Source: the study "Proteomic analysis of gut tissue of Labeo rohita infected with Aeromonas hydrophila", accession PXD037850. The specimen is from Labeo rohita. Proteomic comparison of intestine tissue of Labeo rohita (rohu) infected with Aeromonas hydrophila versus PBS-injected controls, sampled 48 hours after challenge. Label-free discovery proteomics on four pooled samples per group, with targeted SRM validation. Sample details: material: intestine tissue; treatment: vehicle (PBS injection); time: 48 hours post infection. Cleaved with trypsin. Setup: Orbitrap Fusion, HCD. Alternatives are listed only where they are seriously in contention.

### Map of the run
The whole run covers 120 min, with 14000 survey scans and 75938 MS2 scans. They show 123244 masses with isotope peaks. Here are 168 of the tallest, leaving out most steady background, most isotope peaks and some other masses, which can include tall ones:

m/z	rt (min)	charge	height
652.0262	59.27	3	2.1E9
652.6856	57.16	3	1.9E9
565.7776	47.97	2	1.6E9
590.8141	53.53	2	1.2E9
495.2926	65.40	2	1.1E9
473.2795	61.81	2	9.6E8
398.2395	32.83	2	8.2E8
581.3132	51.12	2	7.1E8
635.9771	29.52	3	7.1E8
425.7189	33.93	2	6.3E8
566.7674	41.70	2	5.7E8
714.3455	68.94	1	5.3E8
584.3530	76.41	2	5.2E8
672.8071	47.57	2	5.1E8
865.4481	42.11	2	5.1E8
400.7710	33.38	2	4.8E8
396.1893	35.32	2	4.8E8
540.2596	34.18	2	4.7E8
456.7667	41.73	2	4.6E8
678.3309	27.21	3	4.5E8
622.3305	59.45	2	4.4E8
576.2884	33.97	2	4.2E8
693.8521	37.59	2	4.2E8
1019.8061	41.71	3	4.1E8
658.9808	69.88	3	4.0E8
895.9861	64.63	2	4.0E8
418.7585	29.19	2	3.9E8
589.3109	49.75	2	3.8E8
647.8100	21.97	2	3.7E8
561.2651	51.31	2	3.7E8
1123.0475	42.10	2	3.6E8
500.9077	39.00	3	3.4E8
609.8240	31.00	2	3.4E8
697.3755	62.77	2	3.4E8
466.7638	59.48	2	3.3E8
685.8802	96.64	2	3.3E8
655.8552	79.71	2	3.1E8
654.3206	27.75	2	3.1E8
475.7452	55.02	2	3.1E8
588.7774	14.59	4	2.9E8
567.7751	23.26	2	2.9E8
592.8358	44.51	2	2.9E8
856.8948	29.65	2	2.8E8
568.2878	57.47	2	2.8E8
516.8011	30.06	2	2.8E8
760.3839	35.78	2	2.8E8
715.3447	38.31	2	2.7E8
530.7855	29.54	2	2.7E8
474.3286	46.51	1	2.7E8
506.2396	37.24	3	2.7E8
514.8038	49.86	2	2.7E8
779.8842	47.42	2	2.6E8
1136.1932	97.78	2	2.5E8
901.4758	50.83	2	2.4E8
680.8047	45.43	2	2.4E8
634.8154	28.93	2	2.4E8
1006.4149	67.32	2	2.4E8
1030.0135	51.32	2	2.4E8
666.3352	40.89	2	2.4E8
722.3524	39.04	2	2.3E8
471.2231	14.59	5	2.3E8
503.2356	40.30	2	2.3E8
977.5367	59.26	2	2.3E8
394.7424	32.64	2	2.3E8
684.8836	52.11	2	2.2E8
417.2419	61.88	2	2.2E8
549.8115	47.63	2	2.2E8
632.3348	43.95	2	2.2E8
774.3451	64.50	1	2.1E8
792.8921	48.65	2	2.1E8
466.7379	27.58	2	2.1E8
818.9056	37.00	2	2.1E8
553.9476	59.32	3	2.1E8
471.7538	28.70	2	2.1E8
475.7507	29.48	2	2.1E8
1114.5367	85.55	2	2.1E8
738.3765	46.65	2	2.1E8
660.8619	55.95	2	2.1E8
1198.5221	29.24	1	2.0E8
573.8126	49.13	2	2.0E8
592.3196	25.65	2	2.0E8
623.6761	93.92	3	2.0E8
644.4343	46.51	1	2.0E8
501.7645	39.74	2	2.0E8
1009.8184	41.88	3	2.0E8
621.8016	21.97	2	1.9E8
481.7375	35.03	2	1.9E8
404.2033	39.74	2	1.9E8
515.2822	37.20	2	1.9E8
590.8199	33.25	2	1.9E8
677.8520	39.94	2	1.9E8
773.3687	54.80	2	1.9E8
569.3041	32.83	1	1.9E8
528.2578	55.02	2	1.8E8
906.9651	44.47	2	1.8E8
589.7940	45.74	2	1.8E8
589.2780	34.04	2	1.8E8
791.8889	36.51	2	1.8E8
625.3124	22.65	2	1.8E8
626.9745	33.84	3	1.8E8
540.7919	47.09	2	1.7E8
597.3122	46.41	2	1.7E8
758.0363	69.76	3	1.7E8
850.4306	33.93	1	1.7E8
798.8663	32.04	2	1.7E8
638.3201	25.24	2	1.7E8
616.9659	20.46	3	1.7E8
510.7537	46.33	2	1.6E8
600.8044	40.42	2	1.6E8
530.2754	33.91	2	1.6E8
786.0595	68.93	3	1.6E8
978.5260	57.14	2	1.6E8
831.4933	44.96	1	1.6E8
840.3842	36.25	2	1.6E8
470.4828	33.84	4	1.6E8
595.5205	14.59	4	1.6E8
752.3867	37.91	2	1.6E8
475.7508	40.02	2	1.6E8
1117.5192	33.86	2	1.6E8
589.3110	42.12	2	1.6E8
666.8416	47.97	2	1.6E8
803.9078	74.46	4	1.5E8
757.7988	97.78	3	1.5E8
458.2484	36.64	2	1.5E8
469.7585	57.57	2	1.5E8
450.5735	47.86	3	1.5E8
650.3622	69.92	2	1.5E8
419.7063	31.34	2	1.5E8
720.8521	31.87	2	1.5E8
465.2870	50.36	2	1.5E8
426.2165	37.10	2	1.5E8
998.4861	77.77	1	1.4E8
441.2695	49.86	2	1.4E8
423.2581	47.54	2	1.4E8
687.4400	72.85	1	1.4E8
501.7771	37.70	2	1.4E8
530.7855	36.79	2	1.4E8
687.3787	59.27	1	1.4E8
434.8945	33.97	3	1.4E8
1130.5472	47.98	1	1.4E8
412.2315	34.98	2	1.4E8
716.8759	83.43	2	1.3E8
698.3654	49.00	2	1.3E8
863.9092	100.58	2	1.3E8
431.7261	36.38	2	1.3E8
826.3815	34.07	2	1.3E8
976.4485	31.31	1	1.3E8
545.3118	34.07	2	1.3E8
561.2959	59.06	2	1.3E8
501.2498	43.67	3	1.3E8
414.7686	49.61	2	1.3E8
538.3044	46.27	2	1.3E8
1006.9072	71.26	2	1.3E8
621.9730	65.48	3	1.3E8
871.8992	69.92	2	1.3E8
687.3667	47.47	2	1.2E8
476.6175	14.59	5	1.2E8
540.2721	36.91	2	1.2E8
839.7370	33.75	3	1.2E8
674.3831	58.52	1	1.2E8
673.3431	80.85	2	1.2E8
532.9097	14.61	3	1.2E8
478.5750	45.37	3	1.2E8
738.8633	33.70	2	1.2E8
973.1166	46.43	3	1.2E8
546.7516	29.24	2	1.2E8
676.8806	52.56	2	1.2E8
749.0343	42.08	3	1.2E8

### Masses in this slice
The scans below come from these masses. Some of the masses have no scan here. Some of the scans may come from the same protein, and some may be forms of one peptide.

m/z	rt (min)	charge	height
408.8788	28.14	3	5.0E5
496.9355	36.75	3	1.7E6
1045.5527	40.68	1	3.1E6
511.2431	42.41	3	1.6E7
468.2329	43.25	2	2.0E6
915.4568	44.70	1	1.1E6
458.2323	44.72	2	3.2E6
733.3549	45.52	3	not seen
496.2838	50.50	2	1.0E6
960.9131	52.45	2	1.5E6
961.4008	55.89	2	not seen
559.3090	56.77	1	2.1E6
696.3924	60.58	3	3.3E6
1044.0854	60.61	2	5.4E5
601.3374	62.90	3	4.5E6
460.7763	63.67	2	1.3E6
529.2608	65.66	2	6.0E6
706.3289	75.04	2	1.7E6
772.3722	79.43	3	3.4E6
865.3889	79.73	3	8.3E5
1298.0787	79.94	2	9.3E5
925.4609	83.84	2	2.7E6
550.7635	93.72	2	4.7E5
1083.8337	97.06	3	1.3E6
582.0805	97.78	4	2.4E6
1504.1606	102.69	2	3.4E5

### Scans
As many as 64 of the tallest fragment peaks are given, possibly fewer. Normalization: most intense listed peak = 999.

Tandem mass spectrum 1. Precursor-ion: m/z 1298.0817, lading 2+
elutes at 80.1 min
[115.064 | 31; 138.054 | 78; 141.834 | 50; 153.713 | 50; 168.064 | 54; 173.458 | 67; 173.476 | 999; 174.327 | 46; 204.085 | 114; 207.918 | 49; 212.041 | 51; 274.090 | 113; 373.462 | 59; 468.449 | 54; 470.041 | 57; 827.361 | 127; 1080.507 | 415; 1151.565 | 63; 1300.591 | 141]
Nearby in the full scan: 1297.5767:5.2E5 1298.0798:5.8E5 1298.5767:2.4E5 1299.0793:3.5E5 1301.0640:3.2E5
Identified fragments: 827.36 [y6], 1080.51 [y9], 1300.59 [y11]
Suggested sequence: GVVSWGYGC[Carbamidomethyl]AEQGYPGVYTEVC[Carbamidomethyl]R at M+1 [low, 60%]

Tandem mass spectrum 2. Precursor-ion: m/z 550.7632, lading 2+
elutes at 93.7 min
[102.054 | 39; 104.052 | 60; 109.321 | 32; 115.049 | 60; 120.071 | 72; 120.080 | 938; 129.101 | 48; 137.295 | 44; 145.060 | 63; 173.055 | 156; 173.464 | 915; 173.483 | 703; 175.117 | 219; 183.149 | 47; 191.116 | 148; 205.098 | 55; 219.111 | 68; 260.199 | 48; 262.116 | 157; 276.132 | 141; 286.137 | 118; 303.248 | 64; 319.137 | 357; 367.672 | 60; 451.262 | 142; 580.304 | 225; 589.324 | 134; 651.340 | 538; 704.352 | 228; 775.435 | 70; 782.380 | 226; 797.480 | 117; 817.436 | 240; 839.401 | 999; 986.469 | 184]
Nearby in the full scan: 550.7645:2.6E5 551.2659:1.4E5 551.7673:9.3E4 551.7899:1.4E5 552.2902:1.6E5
Identified fragments: 175.12 [y1], 451.26 [y3], 580.30 [y4], 651.34 [y5], 782.38 [y6], 839.40 [y7], 986.47 [y8], 115.05 [b1], 262.12 [b2], 319.14 [b3], 102.05 [imm(E)], 104.05 [imm(M)], 120.08 [imm(F)]
Suggested sequence: [Carbamyl]-AFGMAEYLR [high, 90%]

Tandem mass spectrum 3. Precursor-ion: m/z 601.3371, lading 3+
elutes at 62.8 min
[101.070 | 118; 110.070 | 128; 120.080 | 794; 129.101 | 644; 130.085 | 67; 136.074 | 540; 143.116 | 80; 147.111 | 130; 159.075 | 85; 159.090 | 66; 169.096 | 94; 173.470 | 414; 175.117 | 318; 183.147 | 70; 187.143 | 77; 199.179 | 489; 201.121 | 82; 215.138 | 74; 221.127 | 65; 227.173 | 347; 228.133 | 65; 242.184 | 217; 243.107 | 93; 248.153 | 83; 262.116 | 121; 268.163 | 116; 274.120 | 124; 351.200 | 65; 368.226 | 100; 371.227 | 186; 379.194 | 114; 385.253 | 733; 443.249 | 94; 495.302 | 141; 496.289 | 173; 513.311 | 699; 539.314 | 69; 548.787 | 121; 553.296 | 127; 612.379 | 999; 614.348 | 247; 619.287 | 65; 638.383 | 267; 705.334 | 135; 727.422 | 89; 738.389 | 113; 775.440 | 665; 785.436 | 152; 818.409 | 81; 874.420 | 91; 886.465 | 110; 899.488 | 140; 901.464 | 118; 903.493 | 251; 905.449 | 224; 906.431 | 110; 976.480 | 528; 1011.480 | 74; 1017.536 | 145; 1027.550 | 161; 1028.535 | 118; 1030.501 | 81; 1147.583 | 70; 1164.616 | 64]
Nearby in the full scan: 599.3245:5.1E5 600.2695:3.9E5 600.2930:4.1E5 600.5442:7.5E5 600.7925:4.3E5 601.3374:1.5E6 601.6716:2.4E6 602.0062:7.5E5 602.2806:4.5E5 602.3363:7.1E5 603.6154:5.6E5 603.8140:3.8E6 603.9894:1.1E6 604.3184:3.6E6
Identified fragments: 175.12 [y1], 385.25 [y3], 513.31 [y4], 612.38 [y5], 775.44 [y6], 903.49 [y7], 1017.54 [y8], 1164.62 [y9], 242.18 [b2], 371.23 [b3], 539.31 [b5], 638.38 [b6], 899.49 [b8], 1027.55 [b9], 368.23 [y3-NH3], 495.30 [y4-H2O], 496.29 [y4-NH3], 886.47 [y7-NH3], 1147.58 [y9-NH3], 169.10 [internal PA], 228.13 [internal VQ], 243.11 [internal NQ], 262.12 [internal FN], 268.16 [internal PAV], 101.07 [imm(Q)], 120.08 [imm(F)], 136.07 [imm(Y)]
Suggested sequence: LKEPAVFNQYVQPIR [very high, 99%]

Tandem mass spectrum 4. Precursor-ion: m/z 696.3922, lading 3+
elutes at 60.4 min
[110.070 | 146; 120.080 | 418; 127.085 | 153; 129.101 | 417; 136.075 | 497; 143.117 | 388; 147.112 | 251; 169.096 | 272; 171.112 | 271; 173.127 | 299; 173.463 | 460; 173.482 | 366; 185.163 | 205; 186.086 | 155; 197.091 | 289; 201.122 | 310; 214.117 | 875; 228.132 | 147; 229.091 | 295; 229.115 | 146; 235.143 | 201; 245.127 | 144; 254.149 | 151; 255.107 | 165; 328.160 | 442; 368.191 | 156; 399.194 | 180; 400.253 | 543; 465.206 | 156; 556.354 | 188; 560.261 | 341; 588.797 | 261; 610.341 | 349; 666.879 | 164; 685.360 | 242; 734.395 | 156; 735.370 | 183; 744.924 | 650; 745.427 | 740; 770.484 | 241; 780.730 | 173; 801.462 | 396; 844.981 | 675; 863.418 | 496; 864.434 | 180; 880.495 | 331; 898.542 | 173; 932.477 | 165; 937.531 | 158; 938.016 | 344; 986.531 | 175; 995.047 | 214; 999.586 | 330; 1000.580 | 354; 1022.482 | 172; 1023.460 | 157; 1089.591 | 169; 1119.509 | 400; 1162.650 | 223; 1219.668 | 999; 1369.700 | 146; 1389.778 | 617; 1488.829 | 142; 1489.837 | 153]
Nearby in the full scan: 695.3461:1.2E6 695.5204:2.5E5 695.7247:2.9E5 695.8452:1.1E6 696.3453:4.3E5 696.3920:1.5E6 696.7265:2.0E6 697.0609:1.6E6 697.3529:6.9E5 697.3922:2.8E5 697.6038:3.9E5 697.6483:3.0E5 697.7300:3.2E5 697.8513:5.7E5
Identified fragments: 147.11 [y1], 400.25 [y4], 556.35 [y5], 770.48 [y7], 898.54 [y8], 999.59 [y9], 1162.65 [y10], 1219.67 [y11], 610.34 [y11²⁺], 666.88 [y12²⁺], 1389.78 [y13], 1488.83 [y14], 744.92 [y14²⁺], 801.46 [y15²⁺], 844.98 [y16²⁺], 880.50 [y17²⁺], 937.53 [y18²⁺], 214.12 [b2], 328.16 [b3], 399.19 [b4], 129.10 [y1-H2O], 197.09 [b2-NH3], 143.12 [internal GI-CO], 171.11 [internal GI], 173.13 [internal SL-CO], 186.09 [internal NA], 201.12 [internal SL], 228.13 [internal GIG], 229.09 [internal NN], 254.15 [internal PGV], 136.08 [imm(Y)], 745.43 [y14²⁺ isotope], 1000.58 [y9 isotope], 1489.84 [y14 isotope]
Suggested sequence: VNNASLVGIGYTQTLRPGVK [very high, 99%]

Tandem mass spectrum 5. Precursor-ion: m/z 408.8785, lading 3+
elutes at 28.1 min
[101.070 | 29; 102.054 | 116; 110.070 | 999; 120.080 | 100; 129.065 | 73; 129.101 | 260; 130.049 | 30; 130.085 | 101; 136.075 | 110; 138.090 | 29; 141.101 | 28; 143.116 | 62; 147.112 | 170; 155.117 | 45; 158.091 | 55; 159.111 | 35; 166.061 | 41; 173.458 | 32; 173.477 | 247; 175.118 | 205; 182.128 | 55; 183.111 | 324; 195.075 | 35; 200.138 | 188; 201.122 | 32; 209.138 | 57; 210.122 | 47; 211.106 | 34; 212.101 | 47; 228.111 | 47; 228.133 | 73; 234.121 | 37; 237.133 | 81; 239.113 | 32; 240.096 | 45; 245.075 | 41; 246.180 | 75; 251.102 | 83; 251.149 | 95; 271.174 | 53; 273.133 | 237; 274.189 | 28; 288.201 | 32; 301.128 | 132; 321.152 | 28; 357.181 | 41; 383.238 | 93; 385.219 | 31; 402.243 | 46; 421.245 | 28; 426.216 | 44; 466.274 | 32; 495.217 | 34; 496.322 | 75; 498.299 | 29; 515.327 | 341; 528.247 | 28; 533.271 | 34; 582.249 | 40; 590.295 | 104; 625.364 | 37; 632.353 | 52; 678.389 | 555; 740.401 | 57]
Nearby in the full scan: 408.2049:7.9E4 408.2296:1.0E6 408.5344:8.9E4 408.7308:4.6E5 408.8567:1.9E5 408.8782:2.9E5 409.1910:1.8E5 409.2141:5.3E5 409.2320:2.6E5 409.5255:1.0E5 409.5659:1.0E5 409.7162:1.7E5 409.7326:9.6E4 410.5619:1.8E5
Identified fragments: 147.11 [y1], 246.18 [y2], 383.24 [y3], 496.32 [y4], 625.36 [y5], 228.13 [b2], 129.10 [y1-H2O], 130.09 [y1-NH3], 426.22 [y7-NH3²⁺], 210.12 [b2-H2O], 211.11 [b2-NH3], 582.25 [b5-H2O], 101.07 [a1], 200.14 [a2], 495.22 [internal DELH], 102.05 [imm(E)], 110.07 [imm(H)]
Suggested sequence: QVEQDELHVK [very high, 99%]

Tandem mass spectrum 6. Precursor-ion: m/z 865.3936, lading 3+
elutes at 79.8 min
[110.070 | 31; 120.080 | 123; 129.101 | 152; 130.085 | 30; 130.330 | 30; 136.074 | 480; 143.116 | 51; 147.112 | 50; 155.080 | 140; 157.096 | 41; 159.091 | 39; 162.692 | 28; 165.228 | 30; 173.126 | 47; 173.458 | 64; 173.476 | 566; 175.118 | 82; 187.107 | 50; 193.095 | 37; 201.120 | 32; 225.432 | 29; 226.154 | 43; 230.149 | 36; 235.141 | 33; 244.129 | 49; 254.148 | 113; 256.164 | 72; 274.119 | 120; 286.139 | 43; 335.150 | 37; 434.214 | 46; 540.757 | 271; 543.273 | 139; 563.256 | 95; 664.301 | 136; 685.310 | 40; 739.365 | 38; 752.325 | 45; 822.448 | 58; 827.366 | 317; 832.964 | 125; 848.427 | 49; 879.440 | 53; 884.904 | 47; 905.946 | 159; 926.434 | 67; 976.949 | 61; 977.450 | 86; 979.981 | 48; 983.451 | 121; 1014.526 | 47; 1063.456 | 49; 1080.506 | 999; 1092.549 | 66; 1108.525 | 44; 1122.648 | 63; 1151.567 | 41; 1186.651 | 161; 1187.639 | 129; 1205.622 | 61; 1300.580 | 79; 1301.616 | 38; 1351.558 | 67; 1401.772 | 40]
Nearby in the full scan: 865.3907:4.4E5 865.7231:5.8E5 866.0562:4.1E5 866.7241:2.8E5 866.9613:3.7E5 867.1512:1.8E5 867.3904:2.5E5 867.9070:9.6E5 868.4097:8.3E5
Identified fragments: 175.12 [y1], 335.15 [y2], 434.21 [y3], 563.26 [y4], 664.30 [y5], 827.37 [y6], 926.43 [y7], 983.45 [y8], 1080.51 [y9], 540.76 [y9²⁺], 1300.58 [y11], 157.10 [b2], 256.16 [b3], 1351.56 [b13], 129.10 [a2], 155.08 [internal PG], 187.11 [internal VS], 254.15 [internal PGV], 274.12 [internal SW], 136.07 [imm(Y)], 159.09 [imm(W)]
Suggested sequence: GVVSWGYGC[Carbamidomethyl]AEQGYPGVYTEVC[Carbamidomethyl]R [high, 90%]

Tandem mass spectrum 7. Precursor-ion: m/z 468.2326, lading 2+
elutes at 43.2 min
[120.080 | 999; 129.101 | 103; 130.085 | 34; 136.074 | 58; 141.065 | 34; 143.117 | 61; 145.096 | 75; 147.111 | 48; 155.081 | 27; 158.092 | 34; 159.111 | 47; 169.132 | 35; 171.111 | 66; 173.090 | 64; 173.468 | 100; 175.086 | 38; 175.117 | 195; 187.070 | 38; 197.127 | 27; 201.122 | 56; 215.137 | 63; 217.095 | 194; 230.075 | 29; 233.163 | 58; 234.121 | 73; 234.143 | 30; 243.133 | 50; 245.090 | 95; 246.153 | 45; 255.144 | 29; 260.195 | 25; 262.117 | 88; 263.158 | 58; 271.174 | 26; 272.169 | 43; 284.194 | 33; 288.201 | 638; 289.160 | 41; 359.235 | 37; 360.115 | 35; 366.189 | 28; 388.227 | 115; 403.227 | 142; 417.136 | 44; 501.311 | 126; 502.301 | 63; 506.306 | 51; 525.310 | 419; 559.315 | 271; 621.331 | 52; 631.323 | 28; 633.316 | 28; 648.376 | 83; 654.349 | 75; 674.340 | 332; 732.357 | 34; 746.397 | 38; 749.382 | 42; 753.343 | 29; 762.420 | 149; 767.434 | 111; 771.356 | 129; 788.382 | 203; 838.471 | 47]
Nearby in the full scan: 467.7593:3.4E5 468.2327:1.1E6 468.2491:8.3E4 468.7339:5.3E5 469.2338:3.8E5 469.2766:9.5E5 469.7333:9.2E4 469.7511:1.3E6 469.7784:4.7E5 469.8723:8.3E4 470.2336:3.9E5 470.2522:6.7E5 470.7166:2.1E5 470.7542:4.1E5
Identified fragments: 175.12 [y1], 288.20 [y2], 403.23 [y3], 559.32 [y5], 674.34 [y6], 788.38 [y7], 262.12 [b2], 158.09 [y1-NH3], 271.17 [y2-NH3], 771.36 [y7-NH3], 245.09 [b2-NH3], 360.12 [b3-NH3], 417.14 [b4-NH3], 234.12 [a2], 230.08 [internal ND], 120.08 [imm(F)]
Suggested sequence: FNDGVDIR [very high, 99%]

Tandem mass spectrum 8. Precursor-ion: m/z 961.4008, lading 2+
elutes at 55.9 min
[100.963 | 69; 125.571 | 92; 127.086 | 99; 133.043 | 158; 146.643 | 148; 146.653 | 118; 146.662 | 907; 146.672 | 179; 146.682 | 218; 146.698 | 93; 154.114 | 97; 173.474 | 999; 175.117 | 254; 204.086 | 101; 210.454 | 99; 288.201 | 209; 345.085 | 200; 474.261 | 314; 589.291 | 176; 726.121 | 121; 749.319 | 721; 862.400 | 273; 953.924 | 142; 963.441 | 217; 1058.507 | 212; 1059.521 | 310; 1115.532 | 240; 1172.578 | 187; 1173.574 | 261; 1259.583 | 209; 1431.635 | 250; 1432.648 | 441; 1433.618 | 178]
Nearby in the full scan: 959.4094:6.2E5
Identified fragments: 175.12 [y1], 288.20 [y2], 474.26 [y4], 589.29 [y5], 749.32 [y6], 862.40 [y7], 1058.51 [y9], 1115.53 [y10], 1172.58 [y11], 1259.58 [y12], 1431.64 [y14], 345.09 [b3-H2O], 133.04 [imm(C(cam))], 1173.57 [y11 isotope]
Suggested sequence: DSC[Carbamidomethyl]QGDSGGPVIC[Carbamidomethyl]N[Deamidated]GELR [very high, 99%]

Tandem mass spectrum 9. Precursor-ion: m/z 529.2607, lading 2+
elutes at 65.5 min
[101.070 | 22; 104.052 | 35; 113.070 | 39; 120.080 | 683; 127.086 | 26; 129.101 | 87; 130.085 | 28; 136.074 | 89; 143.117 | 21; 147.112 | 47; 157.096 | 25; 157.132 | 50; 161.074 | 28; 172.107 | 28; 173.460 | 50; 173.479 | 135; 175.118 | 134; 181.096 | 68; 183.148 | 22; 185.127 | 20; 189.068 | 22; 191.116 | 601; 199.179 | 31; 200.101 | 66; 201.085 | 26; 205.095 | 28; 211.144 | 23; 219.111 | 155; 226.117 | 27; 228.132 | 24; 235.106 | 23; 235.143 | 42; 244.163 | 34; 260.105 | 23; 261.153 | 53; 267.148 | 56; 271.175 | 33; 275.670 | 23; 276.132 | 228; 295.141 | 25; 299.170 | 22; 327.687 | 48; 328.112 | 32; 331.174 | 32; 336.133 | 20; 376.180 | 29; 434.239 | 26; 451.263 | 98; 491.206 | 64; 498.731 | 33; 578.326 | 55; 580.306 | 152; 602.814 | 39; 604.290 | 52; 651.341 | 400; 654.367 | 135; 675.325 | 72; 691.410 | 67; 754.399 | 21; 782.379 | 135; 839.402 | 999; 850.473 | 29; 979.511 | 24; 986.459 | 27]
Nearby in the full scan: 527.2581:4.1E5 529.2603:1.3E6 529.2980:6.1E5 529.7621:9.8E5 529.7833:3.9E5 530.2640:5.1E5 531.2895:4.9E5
Compared with scan 2, this peptide measures about 43.00 Da lighter. Shared peaks include scan 2's y1, y3, y4, y5, y6 and y7. Moved by the same mass: scan 2's b2 to 219.11, b3 to 276.13.
Identified fragments: 175.12 [y1], 451.26 [y3], 580.31 [y4], 651.34 [y5], 782.38 [y6], 839.40 [y7], 219.11 [b2], 276.13 [b3], 271.18 [y2-NH3], 434.24 [y3-NH3], 191.12 [a2], 161.07 [internal GM-CO], 189.07 [internal GM], 201.09 [internal AE], 205.10 [internal FG], 260.11 [internal GMA], 336.13 [internal FGM], 104.05 [imm(M)], 120.08 [imm(F)], 136.07 [imm(Y)]
Suggested sequence: AFGMAEYLR [very high, 99%]

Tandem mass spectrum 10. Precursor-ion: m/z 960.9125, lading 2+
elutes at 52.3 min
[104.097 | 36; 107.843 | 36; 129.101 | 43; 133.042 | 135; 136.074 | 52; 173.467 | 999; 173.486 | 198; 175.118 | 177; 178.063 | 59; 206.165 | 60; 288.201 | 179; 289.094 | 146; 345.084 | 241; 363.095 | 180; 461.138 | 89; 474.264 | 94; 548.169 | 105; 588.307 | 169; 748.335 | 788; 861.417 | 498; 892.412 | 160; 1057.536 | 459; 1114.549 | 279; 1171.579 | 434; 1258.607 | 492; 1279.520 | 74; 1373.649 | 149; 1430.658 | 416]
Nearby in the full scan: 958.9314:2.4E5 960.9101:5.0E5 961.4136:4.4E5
Compared with scan 8, this peptide measures about 0.98 Da lighter. Recurring here: that scan's y1, y2 and y4. Moved by the same mass: scan 8's y5 to 588.31, y6 to 748.34, y7 to 861.42, y9 to 1057.54, y10 to 1114.55.
Identified fragments: 175.12 [y1], 288.20 [y2], 474.26 [y4], 588.31 [y5], 748.34 [y6], 861.42 [y7], 1057.54 [y9], 1114.55 [y10], 1171.58 [y11], 1258.61 [y12], 1373.65 [y13], 1430.66 [y14], 363.10 [b3], 548.17 [b5], 345.08 [b3-H2O], 289.09 [internal C[Carbamidomethyl]Q], 461.14 [internal C[Carbamidomethyl]QGD], 133.04 [imm(C(cam))]
Suggested sequence: DSC[Carbamidomethyl]QGDSGGPVIC[Carbamidomethyl]NGELR [very high, 99%]

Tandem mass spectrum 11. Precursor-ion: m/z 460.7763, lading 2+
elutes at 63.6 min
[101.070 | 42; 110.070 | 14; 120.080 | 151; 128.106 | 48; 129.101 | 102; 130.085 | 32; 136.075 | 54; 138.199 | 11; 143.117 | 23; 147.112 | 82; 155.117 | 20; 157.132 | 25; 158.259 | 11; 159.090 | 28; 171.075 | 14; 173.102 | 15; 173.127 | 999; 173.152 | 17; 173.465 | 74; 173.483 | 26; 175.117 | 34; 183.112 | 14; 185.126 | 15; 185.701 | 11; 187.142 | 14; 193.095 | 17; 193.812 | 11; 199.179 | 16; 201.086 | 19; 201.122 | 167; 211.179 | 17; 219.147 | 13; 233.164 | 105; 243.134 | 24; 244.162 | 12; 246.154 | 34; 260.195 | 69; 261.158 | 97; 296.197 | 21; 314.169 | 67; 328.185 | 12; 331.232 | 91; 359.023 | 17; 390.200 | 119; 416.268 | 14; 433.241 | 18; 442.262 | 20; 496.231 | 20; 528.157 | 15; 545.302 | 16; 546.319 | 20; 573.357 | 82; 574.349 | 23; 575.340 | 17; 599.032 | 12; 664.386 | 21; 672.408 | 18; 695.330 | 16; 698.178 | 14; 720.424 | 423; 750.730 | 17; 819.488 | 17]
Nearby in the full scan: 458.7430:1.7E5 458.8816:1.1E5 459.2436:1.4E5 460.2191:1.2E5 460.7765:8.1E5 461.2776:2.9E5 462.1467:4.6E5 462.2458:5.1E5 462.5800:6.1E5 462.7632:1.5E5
Identified fragments: 147.11 [y1], 260.20 [y2], 331.23 [y3], 573.36 [y5], 720.42 [y6], 819.49 [y7], 201.12 [b2], 129.10 [y1-H2O], 130.09 [y1-NH3], 442.26 [y4-H2O], 183.11 [b2-H2O], 173.13 [a2], 157.13 [internal AL-CO], 185.13 [internal AL], 201.09 [internal EA], 233.16 [internal FL-CO], 243.13 [internal LE], 261.16 [internal FL], 314.17 [internal LEA], 390.20 [internal FLE], 120.08 [imm(F)]
Suggested sequence: TVFLEALK [very high, 99%]

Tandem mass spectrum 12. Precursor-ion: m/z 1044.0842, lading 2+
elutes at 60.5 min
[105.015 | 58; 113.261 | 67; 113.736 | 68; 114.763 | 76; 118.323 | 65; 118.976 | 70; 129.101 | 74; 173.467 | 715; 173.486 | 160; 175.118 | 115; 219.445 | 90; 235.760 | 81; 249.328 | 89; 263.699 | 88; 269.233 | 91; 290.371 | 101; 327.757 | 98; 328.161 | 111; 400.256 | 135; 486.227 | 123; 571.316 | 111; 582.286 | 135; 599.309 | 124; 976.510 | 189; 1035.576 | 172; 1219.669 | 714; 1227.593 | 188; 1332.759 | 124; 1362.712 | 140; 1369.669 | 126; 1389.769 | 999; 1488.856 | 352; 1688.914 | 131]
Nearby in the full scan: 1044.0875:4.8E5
Same neutral mass as scan 4, at another charge and at about the same time. Shared peaks include that scan's b3, y4, y11, y13 and y14.
Identified fragments: 400.26 [y4], 1219.67 [y11], 1332.76 [y12], 1389.77 [y13], 1488.86 [y14], 328.16 [b3], 486.23 [b5], 599.31 [b6], 129.10 [y1-H2O], 582.29 [b6-NH3], 571.32 [a6], 1035.58 [prec-NH3²⁺]
Suggested sequence: VNNASLVGIGYTQTLRPGVK [high, 90%]

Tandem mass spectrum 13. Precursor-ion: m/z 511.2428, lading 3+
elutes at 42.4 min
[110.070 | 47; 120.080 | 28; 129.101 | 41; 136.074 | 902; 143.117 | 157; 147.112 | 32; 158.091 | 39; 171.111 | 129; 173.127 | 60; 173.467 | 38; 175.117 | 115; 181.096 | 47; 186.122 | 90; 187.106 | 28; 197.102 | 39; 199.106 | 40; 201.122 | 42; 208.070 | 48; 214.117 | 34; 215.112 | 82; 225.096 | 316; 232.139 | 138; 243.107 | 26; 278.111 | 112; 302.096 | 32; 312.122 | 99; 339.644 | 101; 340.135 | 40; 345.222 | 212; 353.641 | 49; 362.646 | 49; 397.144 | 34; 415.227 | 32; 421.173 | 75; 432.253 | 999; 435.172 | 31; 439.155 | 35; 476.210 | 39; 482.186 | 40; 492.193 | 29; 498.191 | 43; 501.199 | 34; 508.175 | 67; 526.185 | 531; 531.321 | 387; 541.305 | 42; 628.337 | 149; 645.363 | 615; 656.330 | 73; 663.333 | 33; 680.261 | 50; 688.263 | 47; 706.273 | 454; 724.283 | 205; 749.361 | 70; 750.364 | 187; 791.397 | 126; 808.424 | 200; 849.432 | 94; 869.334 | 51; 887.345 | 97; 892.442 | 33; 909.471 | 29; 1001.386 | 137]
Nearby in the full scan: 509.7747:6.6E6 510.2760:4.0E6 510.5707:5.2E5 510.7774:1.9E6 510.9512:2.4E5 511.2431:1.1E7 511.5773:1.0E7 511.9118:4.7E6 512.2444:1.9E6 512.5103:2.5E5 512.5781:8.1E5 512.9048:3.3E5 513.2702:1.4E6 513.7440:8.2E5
Identified fragments: 175.12 [y1], 232.14 [y2], 345.22 [y3], 432.25 [y4], 531.32 [y5], 645.36 [y6], 808.42 [y7], 909.47 [y8], 225.10 [b2], 397.14 [b4], 526.19 [b5], 312.12 [b6²⁺], 724.28 [b7], 362.65 [b7²⁺], 887.35 [b8], 1001.39 [b9], 501.20 [b9²⁺], 158.09 [y1-NH3], 215.11 [y2-NH3], 415.23 [y4-NH3], 628.34 [y6-NH3], 791.40 [y7-NH3], 892.44 [y8-NH3], 508.18 [b5-H2O], 706.27 [b7-H2O], 353.64 [b7-H2O²⁺], 869.33 [b8-H2O], 435.17 [b8-H2O²⁺], 492.19 [b9-H2O²⁺], 197.10 [a2], 498.19 [a5], 143.12 [internal IG-CO], 171.11 [internal IG], 173.13 [internal SI-CO], 181.10 [internal PT-H2O], 186.12 [internal NV-CO], 187.11 [internal VS], 199.11 [internal PT], 201.12 [internal SI], 214.12 [internal NV], 278.11 [internal YN], 302.10 [internal N[Deamidated]GE], 439.16 [internal HN[Deamidated]GE], 476.21 [internal PTYN], 110.07 [imm(H)], 136.07 [imm(Y)]
Suggested sequence: SHN[Deamidated]GEPTYNVSIGR [high, 95%]

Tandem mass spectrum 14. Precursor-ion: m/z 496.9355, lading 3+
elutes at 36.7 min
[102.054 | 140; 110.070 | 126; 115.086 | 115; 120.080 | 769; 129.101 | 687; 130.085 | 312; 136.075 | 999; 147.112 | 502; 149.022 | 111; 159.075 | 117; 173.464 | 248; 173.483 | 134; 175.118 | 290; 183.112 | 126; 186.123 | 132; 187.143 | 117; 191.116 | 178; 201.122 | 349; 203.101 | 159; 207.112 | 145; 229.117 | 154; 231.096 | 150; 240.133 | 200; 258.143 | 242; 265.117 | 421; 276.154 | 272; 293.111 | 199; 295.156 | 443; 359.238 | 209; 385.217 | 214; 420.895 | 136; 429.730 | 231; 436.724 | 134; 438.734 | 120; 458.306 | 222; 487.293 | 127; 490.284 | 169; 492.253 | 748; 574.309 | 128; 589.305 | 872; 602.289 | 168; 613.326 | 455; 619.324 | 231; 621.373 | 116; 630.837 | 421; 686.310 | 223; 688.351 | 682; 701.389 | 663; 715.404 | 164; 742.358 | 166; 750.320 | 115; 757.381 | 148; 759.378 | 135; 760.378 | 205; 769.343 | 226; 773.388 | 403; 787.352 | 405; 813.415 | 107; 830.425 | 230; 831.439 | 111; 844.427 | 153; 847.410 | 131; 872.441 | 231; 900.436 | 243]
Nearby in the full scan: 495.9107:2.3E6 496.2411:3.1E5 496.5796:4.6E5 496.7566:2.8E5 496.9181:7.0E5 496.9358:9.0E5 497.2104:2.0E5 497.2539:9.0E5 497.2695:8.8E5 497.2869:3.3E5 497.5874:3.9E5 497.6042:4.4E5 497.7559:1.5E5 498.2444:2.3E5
Identified fragments: 147.11 [y1], 276.15 [y2], 490.28 [y4], 619.32 [y5], 438.73 [y7²⁺], 630.84 [y10²⁺], 420.90 [y10³⁺], 688.35 [y11²⁺], 229.12 [b2], 613.33 [b5], 129.10 [y1-H2O], 130.09 [y1-NH3], 258.14 [y2-H2O], 429.73 [y7-H2O²⁺], 201.12 [a2], 385.22 [internal DLR], 102.05 [imm(E)]
Suggested sequence: LDLRDEKETIEK [very high, 99%]
Probable co-eluting peptide: VGEREDTLPPGYR [z=3] - 175.12 [y1], 492.25 [y4], 589.31 [y5], 686.31 [b6], 787.35 [b7], 900.44 [b8]

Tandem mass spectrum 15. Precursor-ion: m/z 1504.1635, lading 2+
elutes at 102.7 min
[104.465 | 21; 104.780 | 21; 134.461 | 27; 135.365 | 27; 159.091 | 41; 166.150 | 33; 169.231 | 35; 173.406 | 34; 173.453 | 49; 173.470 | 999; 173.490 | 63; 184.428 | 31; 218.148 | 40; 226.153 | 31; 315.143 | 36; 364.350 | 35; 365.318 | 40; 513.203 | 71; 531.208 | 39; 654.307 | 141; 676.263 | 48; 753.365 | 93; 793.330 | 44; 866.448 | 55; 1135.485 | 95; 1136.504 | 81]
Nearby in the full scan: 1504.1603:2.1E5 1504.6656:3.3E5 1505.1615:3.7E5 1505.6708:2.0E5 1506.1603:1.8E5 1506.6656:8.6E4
Identified fragments: 218.15 [y2], 654.31 [y6], 753.37 [y7], 866.45 [y8], 531.21 [b4], 793.33 [b6], 1135.49 [b9], 513.20 [b4-H2O], 676.26 [b5-H2O], 159.09 [imm(W)]
Suggested sequence: [Acetyl]-SWQSYVDNLMADGSC[Carbamidomethyl]QDAAIVGYTDAK [low, 60%]

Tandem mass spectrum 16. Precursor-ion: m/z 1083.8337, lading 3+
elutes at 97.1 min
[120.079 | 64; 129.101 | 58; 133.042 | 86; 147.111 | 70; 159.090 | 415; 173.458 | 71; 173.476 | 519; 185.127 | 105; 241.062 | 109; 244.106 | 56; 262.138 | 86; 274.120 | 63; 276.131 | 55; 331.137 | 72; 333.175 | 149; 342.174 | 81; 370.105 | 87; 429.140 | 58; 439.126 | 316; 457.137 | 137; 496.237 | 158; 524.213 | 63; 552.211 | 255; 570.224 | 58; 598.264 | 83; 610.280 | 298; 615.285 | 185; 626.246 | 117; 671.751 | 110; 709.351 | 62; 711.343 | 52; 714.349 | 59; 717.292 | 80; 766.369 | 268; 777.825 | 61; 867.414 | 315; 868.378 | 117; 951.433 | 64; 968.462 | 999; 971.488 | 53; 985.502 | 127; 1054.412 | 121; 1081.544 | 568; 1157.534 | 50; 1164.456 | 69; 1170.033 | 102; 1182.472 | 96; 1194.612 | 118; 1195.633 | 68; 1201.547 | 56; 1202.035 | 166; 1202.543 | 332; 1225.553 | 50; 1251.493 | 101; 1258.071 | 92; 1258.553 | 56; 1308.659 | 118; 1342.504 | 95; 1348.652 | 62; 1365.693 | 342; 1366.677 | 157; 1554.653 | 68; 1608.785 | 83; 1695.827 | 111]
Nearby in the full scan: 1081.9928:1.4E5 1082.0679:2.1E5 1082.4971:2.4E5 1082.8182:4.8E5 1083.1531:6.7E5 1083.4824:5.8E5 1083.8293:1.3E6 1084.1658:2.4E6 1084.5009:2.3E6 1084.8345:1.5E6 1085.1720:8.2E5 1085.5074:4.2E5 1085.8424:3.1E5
Identified fragments: 147.11 [y1], 262.14 [y2], 333.18 [y3], 496.24 [y4], 610.28 [y5], 709.35 [y6], 766.37 [y7], 867.41 [y8], 968.46 [y9], 1081.54 [y10], 1194.61 [y11], 1308.66 [y12], 1365.69 [y13], 1608.79 [y15], 1695.83 [y16], 185.13 [b2], 1054.41 [b10], 1182.47 [b11], 1342.50 [b12], 1554.65 [b14], 129.10 [y1-H2O], 951.43 [y9-NH3], 1348.65 [y13-NH3], 1164.46 [b11-H2O], 244.11 [internal GW], 274.12 [internal C[Carbamidomethyl]L], 331.14 [internal SGW], 120.08 [imm(F)], 133.04 [imm(C(cam))], 159.09 [imm(W)]
Suggested sequence: LASSC[Carbamidomethyl]SFDGEQC[Carbamidomethyl]LVSGWGNLITTGVNYADK [very high, 99%]

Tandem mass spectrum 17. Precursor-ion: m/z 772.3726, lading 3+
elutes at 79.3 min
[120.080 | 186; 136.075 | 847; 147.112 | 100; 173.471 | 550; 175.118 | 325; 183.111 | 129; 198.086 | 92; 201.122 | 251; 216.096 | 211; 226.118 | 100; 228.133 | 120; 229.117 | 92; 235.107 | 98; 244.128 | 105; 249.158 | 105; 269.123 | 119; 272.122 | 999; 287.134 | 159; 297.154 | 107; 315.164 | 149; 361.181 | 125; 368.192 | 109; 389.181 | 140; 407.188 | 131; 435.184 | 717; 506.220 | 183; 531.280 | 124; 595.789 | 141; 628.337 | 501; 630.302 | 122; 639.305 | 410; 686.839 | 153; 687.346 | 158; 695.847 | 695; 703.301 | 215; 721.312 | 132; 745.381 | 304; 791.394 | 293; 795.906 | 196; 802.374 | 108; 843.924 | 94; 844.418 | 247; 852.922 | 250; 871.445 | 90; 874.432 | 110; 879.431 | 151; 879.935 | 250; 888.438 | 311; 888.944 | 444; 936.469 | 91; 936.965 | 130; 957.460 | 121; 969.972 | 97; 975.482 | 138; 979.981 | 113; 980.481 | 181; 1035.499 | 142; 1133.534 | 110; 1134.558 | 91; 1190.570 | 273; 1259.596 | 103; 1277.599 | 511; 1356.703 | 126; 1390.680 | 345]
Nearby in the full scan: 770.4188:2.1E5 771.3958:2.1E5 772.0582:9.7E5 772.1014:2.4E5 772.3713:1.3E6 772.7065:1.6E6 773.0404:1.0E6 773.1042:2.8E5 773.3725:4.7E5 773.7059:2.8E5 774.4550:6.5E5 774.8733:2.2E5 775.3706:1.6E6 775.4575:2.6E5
Identified fragments: nothing assigned
Suggested sequence: unidentified

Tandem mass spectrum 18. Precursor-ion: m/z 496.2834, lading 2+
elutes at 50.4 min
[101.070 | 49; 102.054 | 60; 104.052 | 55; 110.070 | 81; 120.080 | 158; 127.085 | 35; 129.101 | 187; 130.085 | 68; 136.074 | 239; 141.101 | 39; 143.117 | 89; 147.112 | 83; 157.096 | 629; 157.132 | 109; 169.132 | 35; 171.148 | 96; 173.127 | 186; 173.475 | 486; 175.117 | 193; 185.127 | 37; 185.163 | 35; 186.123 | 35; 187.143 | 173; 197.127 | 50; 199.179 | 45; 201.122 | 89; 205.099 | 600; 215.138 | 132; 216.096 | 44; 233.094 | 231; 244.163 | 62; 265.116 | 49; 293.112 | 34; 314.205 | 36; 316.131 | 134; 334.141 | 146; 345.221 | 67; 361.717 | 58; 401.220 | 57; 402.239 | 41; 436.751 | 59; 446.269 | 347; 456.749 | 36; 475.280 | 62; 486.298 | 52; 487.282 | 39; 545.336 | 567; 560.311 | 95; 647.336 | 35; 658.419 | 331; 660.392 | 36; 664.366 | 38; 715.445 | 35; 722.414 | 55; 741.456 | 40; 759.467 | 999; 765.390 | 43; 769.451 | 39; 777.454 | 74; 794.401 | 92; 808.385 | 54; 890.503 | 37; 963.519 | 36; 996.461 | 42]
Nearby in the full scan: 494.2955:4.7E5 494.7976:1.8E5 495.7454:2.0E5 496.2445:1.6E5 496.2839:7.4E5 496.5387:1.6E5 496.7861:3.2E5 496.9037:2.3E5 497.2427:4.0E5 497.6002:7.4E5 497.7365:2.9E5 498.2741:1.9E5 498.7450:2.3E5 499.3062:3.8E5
Identified fragments: 175.12 [y1], 345.22 [y3], 446.27 [y4], 545.34 [y5], 658.42 [y6], 759.47 [y7], 890.50 [y8], 233.09 [b2], 334.14 [b3], 647.34 [b6], 741.46 [y7-H2O], 436.75 [y8-H2O²⁺], 316.13 [b3-H2O], 205.10 [a2], 173.13 [internal VT-CO], 187.14 [internal TL-CO], 197.13 [internal TL-H2O], 201.12 [internal VT], 215.14 [internal TL], 314.21 [internal TLV], 104.05 [imm(M)]
Suggested sequence: TMTLVTAVR [very high, 99%]

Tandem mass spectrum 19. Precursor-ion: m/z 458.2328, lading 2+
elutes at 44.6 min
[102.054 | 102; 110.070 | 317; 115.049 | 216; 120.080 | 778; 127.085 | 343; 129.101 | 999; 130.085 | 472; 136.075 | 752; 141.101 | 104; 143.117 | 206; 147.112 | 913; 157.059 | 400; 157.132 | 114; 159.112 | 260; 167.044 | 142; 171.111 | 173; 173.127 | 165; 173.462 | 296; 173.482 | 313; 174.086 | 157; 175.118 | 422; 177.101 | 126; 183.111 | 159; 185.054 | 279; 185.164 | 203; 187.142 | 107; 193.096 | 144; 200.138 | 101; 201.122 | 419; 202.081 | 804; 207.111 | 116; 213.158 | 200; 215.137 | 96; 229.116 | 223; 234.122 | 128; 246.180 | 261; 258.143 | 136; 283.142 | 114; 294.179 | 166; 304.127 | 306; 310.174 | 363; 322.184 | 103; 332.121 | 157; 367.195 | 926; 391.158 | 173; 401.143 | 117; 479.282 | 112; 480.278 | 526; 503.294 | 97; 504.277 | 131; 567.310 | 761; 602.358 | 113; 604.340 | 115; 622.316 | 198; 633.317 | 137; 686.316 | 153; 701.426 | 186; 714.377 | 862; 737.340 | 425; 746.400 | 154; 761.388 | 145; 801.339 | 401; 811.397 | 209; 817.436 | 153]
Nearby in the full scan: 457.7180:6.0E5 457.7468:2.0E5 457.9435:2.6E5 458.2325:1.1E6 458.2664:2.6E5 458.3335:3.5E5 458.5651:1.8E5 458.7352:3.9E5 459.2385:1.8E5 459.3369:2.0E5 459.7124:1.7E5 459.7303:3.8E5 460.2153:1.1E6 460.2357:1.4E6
Identified fragments: 147.11 [y1], 310.17 [y2], 367.20 [y3], 480.28 [y4], 567.31 [y5], 714.38 [y6], 202.08 [b2], 129.10 [y1-H2O], 130.09 [y1-NH3], 811.40 [y7-NH3], 185.05 [b2-NH3], 332.12 [b3-NH3], 174.09 [a2], 143.12 [internal IG-CO], 171.11 [internal IG], 173.13 [internal SI-CO], 183.11 [internal SI-H2O], 201.12 [internal SI], 258.14 [internal SIG], 120.08 [imm(F)], 136.08 [imm(Y)]
Suggested sequence: SNFSIGYK [very high, 99%]

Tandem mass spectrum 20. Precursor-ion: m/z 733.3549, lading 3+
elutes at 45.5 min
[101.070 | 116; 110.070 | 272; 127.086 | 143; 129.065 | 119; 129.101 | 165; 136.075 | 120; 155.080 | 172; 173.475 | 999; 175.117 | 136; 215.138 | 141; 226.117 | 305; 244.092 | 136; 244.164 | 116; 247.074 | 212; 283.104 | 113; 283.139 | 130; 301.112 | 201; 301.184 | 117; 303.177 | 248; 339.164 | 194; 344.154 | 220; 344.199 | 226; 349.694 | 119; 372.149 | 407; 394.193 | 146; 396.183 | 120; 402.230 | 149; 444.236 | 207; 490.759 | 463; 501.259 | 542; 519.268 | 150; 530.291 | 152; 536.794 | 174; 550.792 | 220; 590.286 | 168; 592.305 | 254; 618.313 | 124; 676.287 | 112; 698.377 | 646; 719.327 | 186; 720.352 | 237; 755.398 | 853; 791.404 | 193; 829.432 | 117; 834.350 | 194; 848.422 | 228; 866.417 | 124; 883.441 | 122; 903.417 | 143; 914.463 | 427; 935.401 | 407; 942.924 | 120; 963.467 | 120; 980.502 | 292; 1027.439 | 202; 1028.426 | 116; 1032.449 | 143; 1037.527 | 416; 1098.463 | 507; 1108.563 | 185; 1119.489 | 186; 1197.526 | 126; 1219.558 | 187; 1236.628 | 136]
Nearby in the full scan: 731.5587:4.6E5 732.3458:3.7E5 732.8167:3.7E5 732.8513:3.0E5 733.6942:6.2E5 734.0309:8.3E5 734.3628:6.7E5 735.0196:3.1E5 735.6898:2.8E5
Identified fragments: 175.12 [y1], 303.18 [y2], 590.29 [y5], 719.33 [y6], 834.35 [y7], 935.40 [y8], 1098.46 [y9], 1197.53 [y10], 942.92 [y16²⁺], 215.14 [b2], 444.24 [b8²⁺], 501.26 [b9²⁺], 550.79 [b10²⁺], 101.07 [imm(Q)], 110.07 [imm(H)], 136.08 [imm(Y)]
Suggested sequence: LTVHLGEHNVYTDEGTEQR [very high, 99%]

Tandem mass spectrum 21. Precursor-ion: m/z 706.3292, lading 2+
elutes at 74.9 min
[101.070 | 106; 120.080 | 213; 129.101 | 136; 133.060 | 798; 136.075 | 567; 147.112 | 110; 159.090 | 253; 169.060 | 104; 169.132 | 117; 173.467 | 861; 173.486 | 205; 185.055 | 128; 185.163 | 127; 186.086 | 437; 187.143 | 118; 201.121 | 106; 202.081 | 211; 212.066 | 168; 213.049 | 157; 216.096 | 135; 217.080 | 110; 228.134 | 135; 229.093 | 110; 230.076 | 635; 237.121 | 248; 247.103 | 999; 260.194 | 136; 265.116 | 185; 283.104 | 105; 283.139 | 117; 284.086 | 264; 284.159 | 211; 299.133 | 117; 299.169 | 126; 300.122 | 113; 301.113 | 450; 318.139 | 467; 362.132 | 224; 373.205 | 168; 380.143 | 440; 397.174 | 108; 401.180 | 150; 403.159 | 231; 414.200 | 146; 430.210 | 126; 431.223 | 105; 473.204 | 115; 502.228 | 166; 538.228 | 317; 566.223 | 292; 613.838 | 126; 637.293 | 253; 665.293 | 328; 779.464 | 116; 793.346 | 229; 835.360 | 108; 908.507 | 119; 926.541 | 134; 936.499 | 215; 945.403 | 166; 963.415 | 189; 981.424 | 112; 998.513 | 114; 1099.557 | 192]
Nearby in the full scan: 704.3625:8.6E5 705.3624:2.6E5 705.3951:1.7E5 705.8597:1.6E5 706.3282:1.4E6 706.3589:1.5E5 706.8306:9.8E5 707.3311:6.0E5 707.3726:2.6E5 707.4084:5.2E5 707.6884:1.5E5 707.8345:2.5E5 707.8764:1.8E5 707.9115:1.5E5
Identified fragments: 133.06 [y1], 247.10 [y2], 318.14 [y3], 431.22 [y4], 265.12 [b2], 380.14 [b3], 566.22 [b4], 665.29 [b5], 793.35 [b6], 981.42 [b8], 229.09 [y2-H2O], 230.08 [y2-NH3], 301.11 [y3-NH3], 414.20 [y4-NH3], 362.13 [b3-H2O], 963.42 [b8-H2O], 237.12 [a2], 538.23 [a4], 637.29 [a5], 186.09 [internal AN], 216.10 [internal QS], 217.08 [internal TD], 228.13 [internal VQ], 299.17 [internal IAN], 373.21 [internal STIA], 401.18 [internal DWV], 403.16 [internal TDW], 502.23 [internal TDWV], 101.07 [imm(Q)], 136.08 [imm(Y)], 159.09 [imm(W)]
Suggested sequence: YTDWVQSTIANN [very high, 99%]

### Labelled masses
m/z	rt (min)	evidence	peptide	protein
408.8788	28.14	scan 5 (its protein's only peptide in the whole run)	QVEQDELHVK	A-kinase anchor 2 isoform X2 (A0A498LW78) (rests on one peptide)
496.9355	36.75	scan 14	LDLRDEKETIEK	small monomeric GTPase (A0A498L2T7)
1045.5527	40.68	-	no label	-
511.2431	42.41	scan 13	SHN[Deamidated]GEPTYNVSIGR	Profilin (A0A498N678)
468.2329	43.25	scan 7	FNDGVDIR	Choline transporter-like protein (A0A498NTK0)
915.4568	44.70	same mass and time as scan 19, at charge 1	SNFSIGYK	Voltage-dependent anion-selective channel protein 2 (A0ABQ8M7N2)
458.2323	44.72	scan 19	SNFSIGYK	Voltage-dependent anion-selective channel protein 2 (A0ABQ8M7N2)
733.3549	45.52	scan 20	LTVHLGEHNVYTDEGTEQR	trypsin (A0A498LY31)
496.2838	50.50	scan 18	TMTLVTAVR	Choline transporter-like protein (A0A498NTK0)
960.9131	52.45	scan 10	DSC[Carbamidomethyl]QGDSGGPVIC[Carbamidomethyl]NGELR	trypsin (A0A498LY31)
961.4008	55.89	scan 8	DSC[Carbamidomethyl]QGDSGGPVIC[Carbamidomethyl]N[Deamidated]GELR	trypsin (A0A498LY31)
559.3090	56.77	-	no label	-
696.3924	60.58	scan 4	VNNASLVGIGYTQTLRPGVK	Voltage-dependent anion-selective channel protein 2 (A0ABQ8M7N2)
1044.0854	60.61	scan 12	VNNASLVGIGYTQTLRPGVK	Voltage-dependent anion-selective channel protein 2 (A0ABQ8M7N2)
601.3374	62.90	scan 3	LKEPAVFNQYVQPIR	trypsin (A0A498LY31)
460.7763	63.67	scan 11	TVFLEALK	UDP-glucuronosyltransferase 2A1 (A0ABQ8LEF3)
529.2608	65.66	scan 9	AFGMAEYLR	Profilin (A0A498N678)
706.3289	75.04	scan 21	YTDWVQSTIANN	trypsin (A0A498LY31)
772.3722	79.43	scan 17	no label	-
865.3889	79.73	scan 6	GVVSWGYGC[Carbamidomethyl]AEQGYPGVYTEVC[Carbamidomethyl]R	trypsin (A0A498LY31)
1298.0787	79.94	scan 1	GVVSWGYGC[Carbamidomethyl]AEQGYPGVYTEVC[Carbamidomethyl]R at M+1 (uncertain)	trypsin (A0A498LY31), if the peptide is right
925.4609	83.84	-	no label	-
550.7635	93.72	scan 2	[Carbamyl]-AFGMAEYLR	Profilin (A0A498N678)
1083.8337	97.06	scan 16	LASSC[Carbamidomethyl]SFDGEQC[Carbamidomethyl]LVSGWGNLITTGVNYADK	trypsin (A0A498LY31)
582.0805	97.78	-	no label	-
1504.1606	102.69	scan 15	[Acetyl]-SWQSYVDNLMADGSC[Carbamidomethyl]QDAAIVGYTDAK (uncertain)	Profilin (A0A498N678), if the peptide is right

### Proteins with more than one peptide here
- Scans 2, 9 and 13: 2 peptides of Profilin (ROHU_019712, A0A498N678). These scans cover residues 91-104 and 127-135 of its 139 residues. Scan 15 may belong here too.
- Scans 3, 6, 8, 10, 16, 20 and 21: 6 peptides of trypsin (ROHU_037367, A0A498LY31). These scans cover residues 2719-2737, 2763-2807 and 2844-2896 of its 2896 residues. Scan 1 may belong here too.
- Scans 4, 12 and 19: 2 peptides of Voltage-dependent anion-selective channel protein 2 (H4Q32_016262, A0ABQ8M7N2). These scans cover residues 167-174 and 237-256 of its 283 residues.
- Scans 7 and 18: 2 peptides of Choline transporter-like protein (ROHU_003775, A0A498NTK0). These scans cover residues 115-123 and 163-170 of its 645 residues.